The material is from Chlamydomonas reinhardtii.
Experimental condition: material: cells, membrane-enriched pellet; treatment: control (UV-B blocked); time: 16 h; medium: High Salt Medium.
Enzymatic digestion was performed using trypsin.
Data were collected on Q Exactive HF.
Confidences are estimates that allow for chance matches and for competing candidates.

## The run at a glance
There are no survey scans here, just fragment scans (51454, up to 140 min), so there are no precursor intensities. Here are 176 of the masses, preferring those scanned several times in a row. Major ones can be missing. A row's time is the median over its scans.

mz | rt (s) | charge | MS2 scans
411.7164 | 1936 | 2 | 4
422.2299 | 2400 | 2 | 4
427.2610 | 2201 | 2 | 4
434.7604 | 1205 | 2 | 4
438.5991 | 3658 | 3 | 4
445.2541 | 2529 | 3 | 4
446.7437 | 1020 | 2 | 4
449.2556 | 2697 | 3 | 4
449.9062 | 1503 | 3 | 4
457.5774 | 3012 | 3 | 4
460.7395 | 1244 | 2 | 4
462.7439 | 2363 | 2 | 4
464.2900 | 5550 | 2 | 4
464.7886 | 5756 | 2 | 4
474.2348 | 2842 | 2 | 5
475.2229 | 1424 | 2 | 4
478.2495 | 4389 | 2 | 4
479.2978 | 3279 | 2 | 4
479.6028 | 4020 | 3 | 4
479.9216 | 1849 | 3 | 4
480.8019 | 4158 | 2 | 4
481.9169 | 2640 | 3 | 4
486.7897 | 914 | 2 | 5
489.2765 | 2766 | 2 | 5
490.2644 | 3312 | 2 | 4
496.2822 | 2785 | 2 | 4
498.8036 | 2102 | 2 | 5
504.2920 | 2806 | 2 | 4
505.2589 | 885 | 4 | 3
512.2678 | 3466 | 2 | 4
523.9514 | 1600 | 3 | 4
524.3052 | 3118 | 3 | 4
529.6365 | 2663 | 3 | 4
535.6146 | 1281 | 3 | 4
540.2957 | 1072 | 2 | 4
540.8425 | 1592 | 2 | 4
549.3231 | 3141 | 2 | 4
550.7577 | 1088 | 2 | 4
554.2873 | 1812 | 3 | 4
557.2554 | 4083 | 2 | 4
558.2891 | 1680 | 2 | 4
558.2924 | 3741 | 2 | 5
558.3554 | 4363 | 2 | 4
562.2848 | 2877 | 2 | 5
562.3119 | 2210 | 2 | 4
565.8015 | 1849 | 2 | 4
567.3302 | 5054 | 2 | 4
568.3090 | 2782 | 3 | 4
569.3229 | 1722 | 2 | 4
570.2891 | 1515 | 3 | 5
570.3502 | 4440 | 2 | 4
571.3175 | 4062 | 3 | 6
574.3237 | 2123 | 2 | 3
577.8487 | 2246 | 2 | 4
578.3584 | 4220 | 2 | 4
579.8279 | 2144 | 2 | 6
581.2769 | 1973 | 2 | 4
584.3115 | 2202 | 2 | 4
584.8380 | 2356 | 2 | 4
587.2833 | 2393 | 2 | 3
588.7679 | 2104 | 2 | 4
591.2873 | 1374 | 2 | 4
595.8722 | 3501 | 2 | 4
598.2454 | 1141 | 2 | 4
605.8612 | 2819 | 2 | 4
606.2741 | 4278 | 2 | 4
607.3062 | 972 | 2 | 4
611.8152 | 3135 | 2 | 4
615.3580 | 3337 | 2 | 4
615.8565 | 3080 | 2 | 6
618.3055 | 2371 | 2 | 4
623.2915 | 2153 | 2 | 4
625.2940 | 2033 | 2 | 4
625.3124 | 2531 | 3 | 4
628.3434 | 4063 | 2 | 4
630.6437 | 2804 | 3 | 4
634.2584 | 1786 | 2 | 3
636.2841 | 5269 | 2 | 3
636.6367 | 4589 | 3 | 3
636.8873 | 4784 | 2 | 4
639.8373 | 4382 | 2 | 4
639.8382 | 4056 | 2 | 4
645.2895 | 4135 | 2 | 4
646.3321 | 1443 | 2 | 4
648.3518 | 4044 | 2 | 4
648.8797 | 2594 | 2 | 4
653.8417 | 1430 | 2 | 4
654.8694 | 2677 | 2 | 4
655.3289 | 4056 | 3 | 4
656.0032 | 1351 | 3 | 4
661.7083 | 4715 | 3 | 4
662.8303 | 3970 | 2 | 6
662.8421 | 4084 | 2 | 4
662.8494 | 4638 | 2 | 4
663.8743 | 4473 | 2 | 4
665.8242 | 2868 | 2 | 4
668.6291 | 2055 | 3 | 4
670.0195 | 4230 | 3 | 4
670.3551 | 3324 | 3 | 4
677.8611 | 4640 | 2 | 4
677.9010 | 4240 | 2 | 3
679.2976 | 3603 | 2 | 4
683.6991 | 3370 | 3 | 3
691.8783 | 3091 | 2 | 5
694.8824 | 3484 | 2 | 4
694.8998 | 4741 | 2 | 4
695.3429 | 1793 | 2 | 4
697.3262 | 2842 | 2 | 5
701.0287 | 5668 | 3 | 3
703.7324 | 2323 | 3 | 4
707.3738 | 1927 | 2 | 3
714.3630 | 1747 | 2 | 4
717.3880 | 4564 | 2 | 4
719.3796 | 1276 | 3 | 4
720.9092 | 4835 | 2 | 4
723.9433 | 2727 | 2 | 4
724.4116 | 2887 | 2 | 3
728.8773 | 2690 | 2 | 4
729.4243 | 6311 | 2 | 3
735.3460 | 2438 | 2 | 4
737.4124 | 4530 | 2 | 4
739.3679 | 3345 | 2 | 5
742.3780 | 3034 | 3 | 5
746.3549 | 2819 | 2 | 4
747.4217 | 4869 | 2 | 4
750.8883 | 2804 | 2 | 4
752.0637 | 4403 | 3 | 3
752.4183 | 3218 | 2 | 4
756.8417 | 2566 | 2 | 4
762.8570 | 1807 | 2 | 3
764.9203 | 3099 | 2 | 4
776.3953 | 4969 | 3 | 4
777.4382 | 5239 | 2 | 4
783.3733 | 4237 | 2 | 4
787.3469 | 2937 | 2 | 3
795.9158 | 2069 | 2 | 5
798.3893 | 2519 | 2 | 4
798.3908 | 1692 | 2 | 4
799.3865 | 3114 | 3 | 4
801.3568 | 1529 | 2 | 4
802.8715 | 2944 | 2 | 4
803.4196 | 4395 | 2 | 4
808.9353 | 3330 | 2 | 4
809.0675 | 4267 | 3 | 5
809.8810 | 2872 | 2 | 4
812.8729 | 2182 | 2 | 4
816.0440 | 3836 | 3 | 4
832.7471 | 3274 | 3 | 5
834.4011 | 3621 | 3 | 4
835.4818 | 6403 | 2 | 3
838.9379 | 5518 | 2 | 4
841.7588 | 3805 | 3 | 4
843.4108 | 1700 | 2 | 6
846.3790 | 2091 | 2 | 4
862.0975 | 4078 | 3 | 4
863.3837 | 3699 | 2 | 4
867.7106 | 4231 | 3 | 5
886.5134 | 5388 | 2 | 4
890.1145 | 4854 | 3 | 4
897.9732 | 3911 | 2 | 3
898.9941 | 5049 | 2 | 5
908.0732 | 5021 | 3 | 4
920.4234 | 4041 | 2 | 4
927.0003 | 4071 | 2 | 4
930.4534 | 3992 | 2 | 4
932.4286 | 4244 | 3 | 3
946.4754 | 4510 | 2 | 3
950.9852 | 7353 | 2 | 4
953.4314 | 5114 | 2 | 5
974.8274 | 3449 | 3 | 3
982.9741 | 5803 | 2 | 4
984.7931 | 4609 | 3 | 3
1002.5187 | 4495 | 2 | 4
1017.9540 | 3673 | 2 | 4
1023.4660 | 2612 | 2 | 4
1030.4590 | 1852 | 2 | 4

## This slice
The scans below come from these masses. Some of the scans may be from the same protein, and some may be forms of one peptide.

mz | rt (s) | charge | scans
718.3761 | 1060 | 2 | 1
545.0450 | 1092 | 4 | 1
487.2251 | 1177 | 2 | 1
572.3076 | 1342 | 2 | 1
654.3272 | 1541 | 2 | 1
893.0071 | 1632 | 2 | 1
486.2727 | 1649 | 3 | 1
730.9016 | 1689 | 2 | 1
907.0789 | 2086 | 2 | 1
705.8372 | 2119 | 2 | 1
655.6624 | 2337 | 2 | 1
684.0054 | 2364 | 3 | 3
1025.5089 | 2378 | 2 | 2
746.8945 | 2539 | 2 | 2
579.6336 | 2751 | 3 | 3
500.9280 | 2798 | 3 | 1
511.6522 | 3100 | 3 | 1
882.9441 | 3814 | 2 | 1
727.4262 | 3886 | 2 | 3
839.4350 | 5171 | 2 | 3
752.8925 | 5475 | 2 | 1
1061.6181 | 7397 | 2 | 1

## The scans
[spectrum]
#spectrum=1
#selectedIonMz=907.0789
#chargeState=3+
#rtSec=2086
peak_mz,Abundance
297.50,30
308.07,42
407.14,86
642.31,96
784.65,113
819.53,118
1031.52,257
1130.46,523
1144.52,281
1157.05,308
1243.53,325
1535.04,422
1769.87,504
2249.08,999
Proposed peptide: M[Oxidation]C[Carbamidomethyl]VSTYQAASGAGAAAM[Oxidation]EELRQQTR
Est. probability: 0.60
What each peak is: b2 (308.07), b3 (407.14), y22++ (1157.05), b12 (1243.53), y22-CH4SO (2249.08)

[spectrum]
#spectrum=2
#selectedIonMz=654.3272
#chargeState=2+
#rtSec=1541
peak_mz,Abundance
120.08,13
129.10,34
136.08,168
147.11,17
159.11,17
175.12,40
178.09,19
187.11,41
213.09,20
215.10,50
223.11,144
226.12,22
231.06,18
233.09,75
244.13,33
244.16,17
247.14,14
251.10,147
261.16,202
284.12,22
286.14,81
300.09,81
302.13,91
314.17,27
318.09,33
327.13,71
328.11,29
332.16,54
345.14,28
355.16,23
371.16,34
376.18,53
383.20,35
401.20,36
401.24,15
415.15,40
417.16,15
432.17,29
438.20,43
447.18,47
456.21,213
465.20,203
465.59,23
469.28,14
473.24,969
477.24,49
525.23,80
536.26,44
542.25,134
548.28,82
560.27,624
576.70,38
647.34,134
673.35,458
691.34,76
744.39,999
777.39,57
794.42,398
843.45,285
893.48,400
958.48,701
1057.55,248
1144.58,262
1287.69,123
Proposed peptide: YSVDVALSPDNK
Est. probability: 0.99
What each peak is: y1-H2O (129.10), Imm-Y (136.08), y1 (147.11), internal-SV-CO (159.11), internal-SV (187.11), internal-PD (213.09), internal-VD (215.10), a2 (223.11), b2-H2O (233.09), y2-NH3 (244.13), b2 (251.10), y2 (261.16), internal-SVD-H2O (284.12), internal-DVA (286.14), internal-SVD (302.13), internal-VDV (314.17), internal-PDN (327.13), b3-H2O (332.16), y3 (376.18), internal-SVDV (401.20), b4-H2O (447.18), y4-NH3 (456.21), b4 (465.20), y4 (473.24), y5-H2O (542.25), y5 (560.27), y6 (673.35), y7 (744.39), y8 (843.45), y9 (958.48), y10 (1057.55), y11 (1144.58)

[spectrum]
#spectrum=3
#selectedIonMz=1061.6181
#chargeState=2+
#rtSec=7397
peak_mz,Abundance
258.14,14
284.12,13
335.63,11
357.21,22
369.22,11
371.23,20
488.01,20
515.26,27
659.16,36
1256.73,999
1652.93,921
Proposed peptide: IVTGVPDAIPGVGGFIVELLR
Est. probability: 0.60
What each peak is: internal-VTG (258.14), internal-PDA (284.12), internal-VTGV (357.21), b4 (371.23), internal-PGVGGF (515.26), y12 (1256.73), y16 (1652.93)

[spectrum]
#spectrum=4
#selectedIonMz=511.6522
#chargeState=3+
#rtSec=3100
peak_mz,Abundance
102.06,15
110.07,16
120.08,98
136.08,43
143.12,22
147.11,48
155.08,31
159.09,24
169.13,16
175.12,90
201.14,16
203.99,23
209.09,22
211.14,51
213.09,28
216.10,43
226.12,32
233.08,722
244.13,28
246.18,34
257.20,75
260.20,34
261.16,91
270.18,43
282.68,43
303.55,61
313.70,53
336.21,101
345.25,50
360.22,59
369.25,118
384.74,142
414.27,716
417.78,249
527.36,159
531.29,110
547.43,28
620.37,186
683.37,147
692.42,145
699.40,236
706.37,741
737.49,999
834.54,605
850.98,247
Proposed peptide: DKKDVLPPLLPGLK
Est. probability: 0.99
What each peak is: y1 (147.11), internal-PG (155.08), internal-LP (211.14), b2-H2O (226.12), b2 (244.13), internal-KK (257.20), y2 (260.20), y7++ (369.25), y4 (414.27), y8++ (417.78), y5 (527.36), b6 (699.40), y7 (737.49), y8 (834.54)

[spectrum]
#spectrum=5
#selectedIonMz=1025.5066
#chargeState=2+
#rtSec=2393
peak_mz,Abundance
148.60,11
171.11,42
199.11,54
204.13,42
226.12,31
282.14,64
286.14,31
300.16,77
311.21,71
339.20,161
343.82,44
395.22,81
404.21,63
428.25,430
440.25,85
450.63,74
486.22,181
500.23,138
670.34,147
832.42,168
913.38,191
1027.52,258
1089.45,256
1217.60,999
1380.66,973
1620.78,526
Proposed peptide: TPTLQEYGTNLTQQAAEGK
Est. probability: 0.90
What each peak is: a2 (171.11), b2 (199.11), y2 (204.13), b3-H2O (282.14), b3 (300.16), b4-H2O (395.22), y4 (404.21), internal-PTLQ (440.25), b6 (670.34), y8 (832.42), y12 (1217.60), y13 (1380.66), y15-NH3 (1620.78)

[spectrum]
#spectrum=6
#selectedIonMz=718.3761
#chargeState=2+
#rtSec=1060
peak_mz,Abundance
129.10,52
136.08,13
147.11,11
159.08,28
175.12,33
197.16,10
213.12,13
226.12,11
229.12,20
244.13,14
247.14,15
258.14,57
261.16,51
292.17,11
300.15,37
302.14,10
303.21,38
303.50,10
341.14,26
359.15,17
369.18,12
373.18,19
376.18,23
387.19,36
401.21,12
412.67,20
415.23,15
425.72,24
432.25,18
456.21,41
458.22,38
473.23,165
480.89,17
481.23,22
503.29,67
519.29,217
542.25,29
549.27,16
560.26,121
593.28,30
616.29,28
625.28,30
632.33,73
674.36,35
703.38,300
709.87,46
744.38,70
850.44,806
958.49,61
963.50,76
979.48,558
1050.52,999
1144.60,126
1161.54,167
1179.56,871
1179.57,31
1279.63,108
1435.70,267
Compared with scan 2, this peptide measures about 128.10 Da heavier. The peaks in common include scan 2's y1, y2, y3, y4, y5, y7, y9 and y11. Moved by the same mass: scan 2's b4 to 593.28 (b5 here).
Proposed peptide: KYSVDVALSPDNK
Est. probability: 0.99
What each peak is: y1-H2O (129.10), Imm-Y (136.08), y1 (147.11), y2-NH3 (244.13), y2 (261.16), b2 (292.17), y3-NH3 (359.15), y3 (376.18), y4-NH3 (456.21), y4 (473.23), y5-H2O (542.25), y5 (560.26), b5 (593.28), b6-H2O (674.36), prec-NH3++ (709.87), y7 (744.38), y9 (958.49), b9 (963.50), y11 (1144.60)
Probable second peptide in the scan: SAVEAEFAEAEKR/2 at m/z 718.85, with b2 (159.08), y1 (175.12), b3 (258.14), y2 (303.21), b4 (387.19), y3 (432.25), b5 (458.22), y4 (503.29), y5 (632.33), y6 (703.38), y7 (850.44), y8 (979.48), y9 (1050.52), y10 (1179.56)

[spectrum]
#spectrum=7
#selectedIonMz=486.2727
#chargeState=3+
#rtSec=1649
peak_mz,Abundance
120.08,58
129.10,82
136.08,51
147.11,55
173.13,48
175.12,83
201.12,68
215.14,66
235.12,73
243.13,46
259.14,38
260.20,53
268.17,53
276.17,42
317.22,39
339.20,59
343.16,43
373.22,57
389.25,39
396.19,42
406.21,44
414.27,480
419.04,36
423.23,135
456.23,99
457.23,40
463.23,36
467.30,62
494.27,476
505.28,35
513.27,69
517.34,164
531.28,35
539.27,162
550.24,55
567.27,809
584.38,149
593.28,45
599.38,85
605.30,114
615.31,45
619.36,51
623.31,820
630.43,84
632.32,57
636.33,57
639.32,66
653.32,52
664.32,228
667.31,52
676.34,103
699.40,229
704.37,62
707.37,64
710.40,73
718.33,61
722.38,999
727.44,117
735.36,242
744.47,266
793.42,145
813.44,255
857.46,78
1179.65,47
Proposed peptide: VTATASINDVAPGIK
Est. probability: 0.99
What each peak is: y1-H2O (129.10), y1 (147.11), a2 (173.13), b2 (201.12), y2 (260.20), y3 (317.22), y4 (414.27), b6-H2O (513.27), b6 (531.28), y6 (584.38), y7 (699.40), y8 (813.44)

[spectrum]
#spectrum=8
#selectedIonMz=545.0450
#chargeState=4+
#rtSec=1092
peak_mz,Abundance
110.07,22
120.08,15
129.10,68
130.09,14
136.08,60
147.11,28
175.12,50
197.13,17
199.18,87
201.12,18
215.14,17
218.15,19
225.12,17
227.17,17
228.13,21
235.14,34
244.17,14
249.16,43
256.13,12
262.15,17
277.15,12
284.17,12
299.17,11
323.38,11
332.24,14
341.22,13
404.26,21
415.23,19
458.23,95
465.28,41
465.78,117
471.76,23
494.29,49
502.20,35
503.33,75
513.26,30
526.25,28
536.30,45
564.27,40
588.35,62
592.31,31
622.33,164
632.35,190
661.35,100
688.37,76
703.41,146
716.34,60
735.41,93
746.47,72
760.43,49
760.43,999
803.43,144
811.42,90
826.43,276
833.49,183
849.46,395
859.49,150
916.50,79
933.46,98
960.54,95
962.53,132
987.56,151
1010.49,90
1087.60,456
Proposed peptide: LIYSHNLTSTSTVGAEVTRK
Est. probability: 0.90
What each peak is: Imm-H (110.07), y1-H2O (129.10), y1-NH3 (130.09), Imm-Y (136.08), y1 (147.11), a2 (199.18), b2 (227.17), internal-VGA (228.13), y6+++ (235.14), y3 (404.26), b8++ (471.76), internal-YSHN (502.20), y4 (503.33), y6 (703.41), y7 (760.43), y8 (859.49), y9 (960.54)
Probable second peptide in the scan: KLNLGVGAYR/2 at m/z 545.82, with y1 (175.12), y6 (622.33), y7 (735.41), y8 (849.46), y9 (962.53)

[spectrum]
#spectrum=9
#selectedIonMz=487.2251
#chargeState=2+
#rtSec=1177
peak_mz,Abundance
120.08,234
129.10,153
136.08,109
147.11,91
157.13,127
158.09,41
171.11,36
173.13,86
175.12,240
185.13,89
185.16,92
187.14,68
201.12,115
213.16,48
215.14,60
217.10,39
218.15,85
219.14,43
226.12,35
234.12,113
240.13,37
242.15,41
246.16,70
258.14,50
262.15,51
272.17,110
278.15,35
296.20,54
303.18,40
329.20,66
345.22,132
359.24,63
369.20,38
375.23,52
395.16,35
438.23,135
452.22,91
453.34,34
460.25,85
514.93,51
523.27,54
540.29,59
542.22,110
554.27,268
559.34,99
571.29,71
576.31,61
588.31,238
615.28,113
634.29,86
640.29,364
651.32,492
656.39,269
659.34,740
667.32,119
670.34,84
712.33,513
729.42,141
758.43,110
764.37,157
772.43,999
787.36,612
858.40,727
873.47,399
Proposed peptide: NFPYSSMK
Est. probability: 0.90
What each peak is: Imm-F (120.08), y1-H2O (129.10), Imm-Y (136.08), y1 (147.11), a2 (234.12), y2 (278.15), y4 (452.22), y5 (615.28), y6 (712.33)
Probable second peptide in the scan: VTLAQDLGR/2 at m/z 486.78, with y1 (175.12), b2 (201.12), y3 (345.22), y4 (460.25), y5 (588.31), y6 (659.34), y7 (772.43)

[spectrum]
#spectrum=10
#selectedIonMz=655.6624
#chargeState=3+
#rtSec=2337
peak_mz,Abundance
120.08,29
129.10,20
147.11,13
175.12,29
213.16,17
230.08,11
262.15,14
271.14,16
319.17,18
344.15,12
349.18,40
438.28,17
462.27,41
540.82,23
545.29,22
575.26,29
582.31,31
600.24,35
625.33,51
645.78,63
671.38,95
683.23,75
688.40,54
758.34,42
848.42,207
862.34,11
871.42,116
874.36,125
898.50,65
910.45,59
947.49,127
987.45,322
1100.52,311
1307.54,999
Proposed peptide: DDNKGLDLFVC[Carbamidomethyl]GDQIKK
Est. probability: 0.90
What each peak is: Imm-F (120.08), y1-H2O (129.10), y1 (147.11), y6-NH3 (671.38), y6 (688.40), b7 (758.34), y7 (848.42), b8 (871.42), y8 (947.49), b10-NH3 (1100.52)

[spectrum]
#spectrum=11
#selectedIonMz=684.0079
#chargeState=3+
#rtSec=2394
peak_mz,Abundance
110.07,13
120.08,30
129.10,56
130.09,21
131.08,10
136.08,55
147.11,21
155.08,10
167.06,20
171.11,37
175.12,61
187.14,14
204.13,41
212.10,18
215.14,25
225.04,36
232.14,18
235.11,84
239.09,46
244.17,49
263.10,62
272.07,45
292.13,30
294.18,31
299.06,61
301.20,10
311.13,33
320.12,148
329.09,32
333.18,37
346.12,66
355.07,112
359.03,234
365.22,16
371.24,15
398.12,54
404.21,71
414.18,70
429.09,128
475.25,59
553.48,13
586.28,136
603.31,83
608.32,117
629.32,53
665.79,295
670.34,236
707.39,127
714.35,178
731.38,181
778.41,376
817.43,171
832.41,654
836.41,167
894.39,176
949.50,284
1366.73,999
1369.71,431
The same neutral mass as scan 5, at another charge and at about the same time. Shared peaks include that scan's b6, y2, y4 and y8.
Proposed peptide: TPTLQEYGTNLTQQAAEGK
Est. probability: 0.99
What each peak is: y1-H2O (129.10), y1-NH3 (130.09), Imm-Y (136.08), y1 (147.11), a2 (171.11), y2 (204.13), y3 (333.18), y4 (404.21), y5 (475.25), y6-NH3 (586.28), y6 (603.31), b6 (670.34), y7-NH3 (714.35), y7 (731.38), y8 (832.41)

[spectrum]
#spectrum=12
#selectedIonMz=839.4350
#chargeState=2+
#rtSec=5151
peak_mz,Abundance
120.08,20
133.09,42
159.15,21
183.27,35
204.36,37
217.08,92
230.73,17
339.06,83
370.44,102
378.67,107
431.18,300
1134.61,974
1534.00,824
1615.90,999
Proposed peptide: DTVDIPIVEIASDYK
Est. probability: 0.60
What each peak is: b2 (217.08), b4 (431.18), y10 (1134.61)

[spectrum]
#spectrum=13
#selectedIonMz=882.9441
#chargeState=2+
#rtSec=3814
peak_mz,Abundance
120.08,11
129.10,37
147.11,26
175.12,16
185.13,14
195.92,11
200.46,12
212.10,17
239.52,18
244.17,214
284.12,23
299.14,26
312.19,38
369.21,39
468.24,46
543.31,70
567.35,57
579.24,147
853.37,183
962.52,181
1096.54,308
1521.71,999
Proposed peptide: [Formyl]-GLLGGDKPTGTFSFDPK
Est. probability: 0.35
What each peak is: Imm-F (120.08), y1-H2O (129.10), y1 (147.11), y2 (244.17), b3 (312.19), b4 (369.21), y10 (1096.54), b15 (1521.71)

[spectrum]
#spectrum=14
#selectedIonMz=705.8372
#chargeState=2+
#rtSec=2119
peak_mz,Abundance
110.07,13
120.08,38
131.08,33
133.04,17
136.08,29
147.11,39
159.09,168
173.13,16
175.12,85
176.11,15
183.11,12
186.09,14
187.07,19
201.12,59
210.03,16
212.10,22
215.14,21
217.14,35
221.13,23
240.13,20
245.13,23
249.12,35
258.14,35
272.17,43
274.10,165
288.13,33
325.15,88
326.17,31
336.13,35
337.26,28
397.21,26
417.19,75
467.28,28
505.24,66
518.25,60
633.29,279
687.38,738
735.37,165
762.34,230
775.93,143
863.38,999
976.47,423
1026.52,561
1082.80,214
Proposed peptide: FTWITEGGQSER
Est. probability: 0.99
What each peak is: Imm-F (120.08), y1 (175.12), internal-EG (187.07), internal-IT (215.14), a2 (221.13), b2 (249.12), internal-TW (288.13), b3-H2O (417.19), y6 (633.29), y7 (762.34), y8 (863.38), y9 (976.47)

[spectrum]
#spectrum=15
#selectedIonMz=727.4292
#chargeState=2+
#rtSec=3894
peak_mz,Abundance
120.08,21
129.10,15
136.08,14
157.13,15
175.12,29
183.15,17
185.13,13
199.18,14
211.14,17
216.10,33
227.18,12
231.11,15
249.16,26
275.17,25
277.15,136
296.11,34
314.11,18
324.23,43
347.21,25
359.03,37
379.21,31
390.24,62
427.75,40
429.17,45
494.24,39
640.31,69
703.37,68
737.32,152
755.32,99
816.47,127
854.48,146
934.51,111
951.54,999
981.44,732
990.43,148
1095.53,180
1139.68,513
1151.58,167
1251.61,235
Proposed peptide: LYLLPPAAQGLAAR
Est. probability: 0.90
What each peak is: Imm-Y (136.08), y1 (175.12), a2 (249.16), b2 (277.15), internal-LLP (324.23), b3 (390.24), y9++ (427.75), y9 (854.48), y10-NH3 (934.51), y10 (951.54)

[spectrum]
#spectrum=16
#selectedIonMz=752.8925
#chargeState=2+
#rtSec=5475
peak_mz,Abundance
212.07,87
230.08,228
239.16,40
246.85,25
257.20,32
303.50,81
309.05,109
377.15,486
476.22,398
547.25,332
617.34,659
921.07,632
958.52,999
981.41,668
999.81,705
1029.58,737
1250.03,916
Proposed peptide: [Formyl]-GSGFVAVEIPFTPR
Est. probability: 0.40
What each peak is: b3-H2O (212.07), b3 (230.08), b4 (377.15), b5 (476.22), b6 (547.25), y5 (617.34), y9 (1029.58)

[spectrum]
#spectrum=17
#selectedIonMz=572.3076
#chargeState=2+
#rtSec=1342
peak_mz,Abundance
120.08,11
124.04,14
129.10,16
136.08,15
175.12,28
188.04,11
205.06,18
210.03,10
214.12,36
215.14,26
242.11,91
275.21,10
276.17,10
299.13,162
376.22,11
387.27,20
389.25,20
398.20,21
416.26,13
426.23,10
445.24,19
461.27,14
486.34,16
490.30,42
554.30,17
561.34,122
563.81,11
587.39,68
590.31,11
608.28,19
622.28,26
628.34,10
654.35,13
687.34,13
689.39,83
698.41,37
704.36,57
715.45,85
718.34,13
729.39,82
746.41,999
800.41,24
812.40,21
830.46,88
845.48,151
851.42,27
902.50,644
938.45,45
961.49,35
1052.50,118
Proposed peptide: [Formyl]-GGVGVGQATLTR
Est. probability: 0.85
What each peak is: y1 (175.12), a3 (214.12), internal-TL (215.14), b3 (242.11), y2 (276.17), b4 (299.13), y3 (389.25), b5 (398.20), y4 (490.30), y5 (561.34), y6 (689.39), y7-NH3 (729.39), y7 (746.41), y8 (845.48), b10-NH3 (851.42), y9 (902.50)

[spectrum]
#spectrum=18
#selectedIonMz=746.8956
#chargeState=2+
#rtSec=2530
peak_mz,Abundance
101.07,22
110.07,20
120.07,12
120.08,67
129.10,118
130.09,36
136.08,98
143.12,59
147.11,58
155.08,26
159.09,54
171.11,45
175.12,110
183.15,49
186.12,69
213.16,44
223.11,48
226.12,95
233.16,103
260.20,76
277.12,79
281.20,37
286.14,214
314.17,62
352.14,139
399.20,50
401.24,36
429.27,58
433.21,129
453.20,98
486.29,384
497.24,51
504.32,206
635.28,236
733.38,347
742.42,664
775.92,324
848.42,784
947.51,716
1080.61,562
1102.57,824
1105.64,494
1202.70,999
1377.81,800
Against scan 10, this peptide measures about 472.19 Da lighter. Recurring here: that scan's y1, y7 and y8. Shifted by that mass: that scan's b7 to 286.14 (b3 here).
Proposed peptide: GLDLFVC[Carbamidomethyl]GDQIKK
Est. probability: 0.85
What each peak is: Imm-Q (101.07), Imm-F (120.08), y1-H2O (129.10), y1-NH3 (130.09), a2 (143.12), y1 (147.11), b2 (171.11), b3 (286.14), y7 (848.42), y8 (947.51)

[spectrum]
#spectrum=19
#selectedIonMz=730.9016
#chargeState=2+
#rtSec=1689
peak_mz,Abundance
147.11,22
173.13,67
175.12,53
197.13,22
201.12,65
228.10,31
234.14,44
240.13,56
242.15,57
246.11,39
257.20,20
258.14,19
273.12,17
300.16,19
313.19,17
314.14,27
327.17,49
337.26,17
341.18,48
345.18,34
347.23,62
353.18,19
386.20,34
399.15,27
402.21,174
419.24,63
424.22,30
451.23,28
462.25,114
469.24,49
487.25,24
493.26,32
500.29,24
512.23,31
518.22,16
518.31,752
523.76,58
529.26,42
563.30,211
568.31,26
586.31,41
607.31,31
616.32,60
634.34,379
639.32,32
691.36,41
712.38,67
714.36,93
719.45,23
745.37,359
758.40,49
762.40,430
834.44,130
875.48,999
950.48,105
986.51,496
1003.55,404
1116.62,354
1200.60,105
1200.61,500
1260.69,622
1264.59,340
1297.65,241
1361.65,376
Proposed peptide: VTGSLQLQATDLSK
Est. probability: 0.99
What each peak is: y1 (147.11), a2 (173.13), b2 (201.12), internal-TGS-H2O (228.10), y2 (234.14), b3-H2O (240.13), internal-LQ (242.15), internal-TGS (246.11), b3 (258.14), internal-LQA (313.19), b4-H2O (327.17), b4 (345.18), y3 (347.23), internal-GSLQ (386.20), y4 (462.25), y9-H2O++ (493.26), y5 (563.30), b6-H2O (568.31), b6 (586.31), y6 (634.34), y7-NH3 (745.37), y7 (762.40), y8 (875.48), y9-NH3 (986.51), y9 (1003.55), y10 (1116.62), y12 (1260.69), b13-NH3 (1297.65)

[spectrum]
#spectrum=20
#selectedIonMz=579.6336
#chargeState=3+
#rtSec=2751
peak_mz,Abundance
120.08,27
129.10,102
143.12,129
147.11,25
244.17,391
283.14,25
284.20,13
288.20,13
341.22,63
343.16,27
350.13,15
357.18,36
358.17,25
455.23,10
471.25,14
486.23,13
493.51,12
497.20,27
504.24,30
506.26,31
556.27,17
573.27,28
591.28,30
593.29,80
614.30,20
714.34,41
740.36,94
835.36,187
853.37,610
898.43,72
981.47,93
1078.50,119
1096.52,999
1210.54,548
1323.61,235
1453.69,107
Proposed peptide: GLLGGDKPTGTFSFDPK
Est. probability: 0.99
What each peak is: Imm-F (120.08), y1-H2O (129.10), a2 (143.12), y1 (147.11), y2 (244.17), b3 (284.20), b4 (341.22), internal-LGGD (343.16), internal-SFD (350.13), internal-PTGT (357.18), internal-GGDK (358.17), internal-PTGTF (504.24), y4 (506.26), internal-PTGTFS (591.28), y5 (593.29), y6 (740.36), y8 (898.43), y9-H2O (981.47), y10 (1096.52), y14 (1453.69)

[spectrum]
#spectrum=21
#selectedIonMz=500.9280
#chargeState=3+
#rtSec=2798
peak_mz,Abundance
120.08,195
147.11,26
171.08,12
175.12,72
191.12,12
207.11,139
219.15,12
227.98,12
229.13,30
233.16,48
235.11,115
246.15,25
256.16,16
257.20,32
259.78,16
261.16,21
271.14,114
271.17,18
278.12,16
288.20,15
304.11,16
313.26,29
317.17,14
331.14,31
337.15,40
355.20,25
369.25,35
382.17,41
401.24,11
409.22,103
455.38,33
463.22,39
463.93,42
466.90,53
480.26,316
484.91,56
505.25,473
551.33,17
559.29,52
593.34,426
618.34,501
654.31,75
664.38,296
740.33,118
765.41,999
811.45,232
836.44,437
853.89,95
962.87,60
Proposed peptide: LATSDTTFALAYAR
Est. probability: 0.99
What each peak is: Imm-F (120.08), y1 (175.12), y2-NH3 (229.13), y2 (246.15), internal-ALA (256.16), internal-TSD (304.11), b4-H2O (355.20), y3 (409.22), y4 (480.26), y5 (593.34), y6 (664.38), y7 (811.45)

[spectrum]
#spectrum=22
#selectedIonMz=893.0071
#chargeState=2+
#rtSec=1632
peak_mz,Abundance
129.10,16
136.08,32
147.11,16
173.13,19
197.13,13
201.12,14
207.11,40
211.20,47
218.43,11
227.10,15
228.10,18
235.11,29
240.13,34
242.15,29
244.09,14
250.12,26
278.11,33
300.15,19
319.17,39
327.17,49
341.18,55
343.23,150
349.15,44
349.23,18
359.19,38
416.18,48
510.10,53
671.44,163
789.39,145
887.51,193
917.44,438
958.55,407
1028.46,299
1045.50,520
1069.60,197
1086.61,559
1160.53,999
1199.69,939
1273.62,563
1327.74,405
Compared with scan 19, this peptide measures about 324.21 Da heavier. The peaks in common include scan 19's b2 and y1. Shifted by that mass: scan 19's y3 to 671.44 (y6 here), y5 to 887.51 (y8 here), y6 to 958.55 (y9 here), y7 to 1086.61 (y10 here), y8 to 1199.69 (y11 here).
Proposed peptide: VTGSLQLQATDLSKPVK
Est. probability: 0.99
What each peak is: y1-H2O (129.10), y1 (147.11), a2 (173.13), internal-PV (197.13), b2 (201.12), b3-H2O (240.13), internal-LQ (242.15), b4-H2O (327.17), y3 (343.23), internal-TGSL (359.19), y6 (671.44), y8 (887.51), y9 (958.55), y10-NH3 (1069.60), y10 (1086.61), y11 (1199.69), y12 (1327.74)
Probable second peptide in the scan: AYNYLDQGALNNESGR/2 at m/z 892.91, with b2 (235.11), y3 (319.17), b3 (349.15), y7 (789.39), y9 (917.44), y10 (1045.50), y11 (1160.53)

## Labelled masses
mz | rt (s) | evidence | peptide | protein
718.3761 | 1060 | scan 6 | KYSVDVALSPDNK | Uncharacterized protein (A8I528)
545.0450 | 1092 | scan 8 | LIYSHNLTSTSTVGAEVTRK | Uncharacterized protein (A8I528)
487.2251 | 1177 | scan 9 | NFPYSSMK | aspartate-semialdehyde dehydrogenase (A8J173)
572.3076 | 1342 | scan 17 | [Formyl]-GGVGVGQATLTR | petB
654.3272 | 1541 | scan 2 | YSVDVALSPDNK | Uncharacterized protein (A8I528)
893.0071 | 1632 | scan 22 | VTGSLQLQATDLSKPVK | Uncharacterized protein (A8I528)
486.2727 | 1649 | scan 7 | VTATASINDVAPGIK | Uncharacterized protein (A8I528)
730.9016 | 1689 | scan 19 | VTGSLQLQATDLSK | Uncharacterized protein (A8I528)
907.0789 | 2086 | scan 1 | M[Oxidation]C[Carbamidomethyl]VSTYQAASGAGAAAM[Oxidation]EELRQQTR (uncertain) | aspartate-semialdehyde dehydrogenase (A8J173), if the peptide is right
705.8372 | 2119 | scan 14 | FTWITEGGQSER | Uncharacterized protein (A0A2K3CTA4)
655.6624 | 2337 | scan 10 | DDNKGLDLFVC[Carbamidomethyl]GDQIKK | aspartate-semialdehyde dehydrogenase (A8J173)
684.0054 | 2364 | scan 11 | TPTLQEYGTNLTQQAAEGK | Clp R domain-containing protein (A0A2K3CMT5)
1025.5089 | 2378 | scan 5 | TPTLQEYGTNLTQQAAEGK | Clp R domain-containing protein (A0A2K3CMT5)
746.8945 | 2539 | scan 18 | GLDLFVC[Carbamidomethyl]GDQIKK | aspartate-semialdehyde dehydrogenase (A8J173)
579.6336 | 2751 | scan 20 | GLLGGDKPTGTFSFDPK | Uncharacterized protein (A8I528)
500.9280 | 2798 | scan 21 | LATSDTTFALAYAR | Uncharacterized protein (A8I528)
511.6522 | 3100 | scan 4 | DKKDVLPPLLPGLK | Thylakoid membrane protein (A8JF87)
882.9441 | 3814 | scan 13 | [Formyl]-GLLGGDKPTGTFSFDPK (only a guess) | Uncharacterized protein (A8I528), if the peptide is right
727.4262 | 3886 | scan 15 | LYLLPPAAQGLAAR | RimM N-terminal domain-containing protein (A0A2K3DYE1)
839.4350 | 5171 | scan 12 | DTVDIPIVEIASDYK (uncertain) | Uncharacterized protein (A0A2K3CTA4), if the peptide is right
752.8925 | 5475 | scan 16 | [Formyl]-GSGFVAVEIPFTPR (only a guess) | Clp R domain-containing protein (A0A2K3CMT5), if the peptide is right
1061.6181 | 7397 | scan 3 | IVTGVPDAIPGVGGFIVELLR (uncertain) | petB, if the peptide is right

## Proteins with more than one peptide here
- Scans 2, 6, 7, 8, 19, 20, 21 and 22: 8 peptides of Uncharacterized protein (CHLRE_05g241950v5, A8I528). These scans cover residues 15-31, 67-94, 187-220 and 252-268 of its 276 residues. Scan 13 may belong here too.
- Scans 9, 10 and 18: 3 peptides of aspartate-semialdehyde dehydrogenase (CHLRE_09g389689v5, A8J173). These scans cover residues 57-64 and 340-356 of its 370 residues. Scan 1 may belong here too.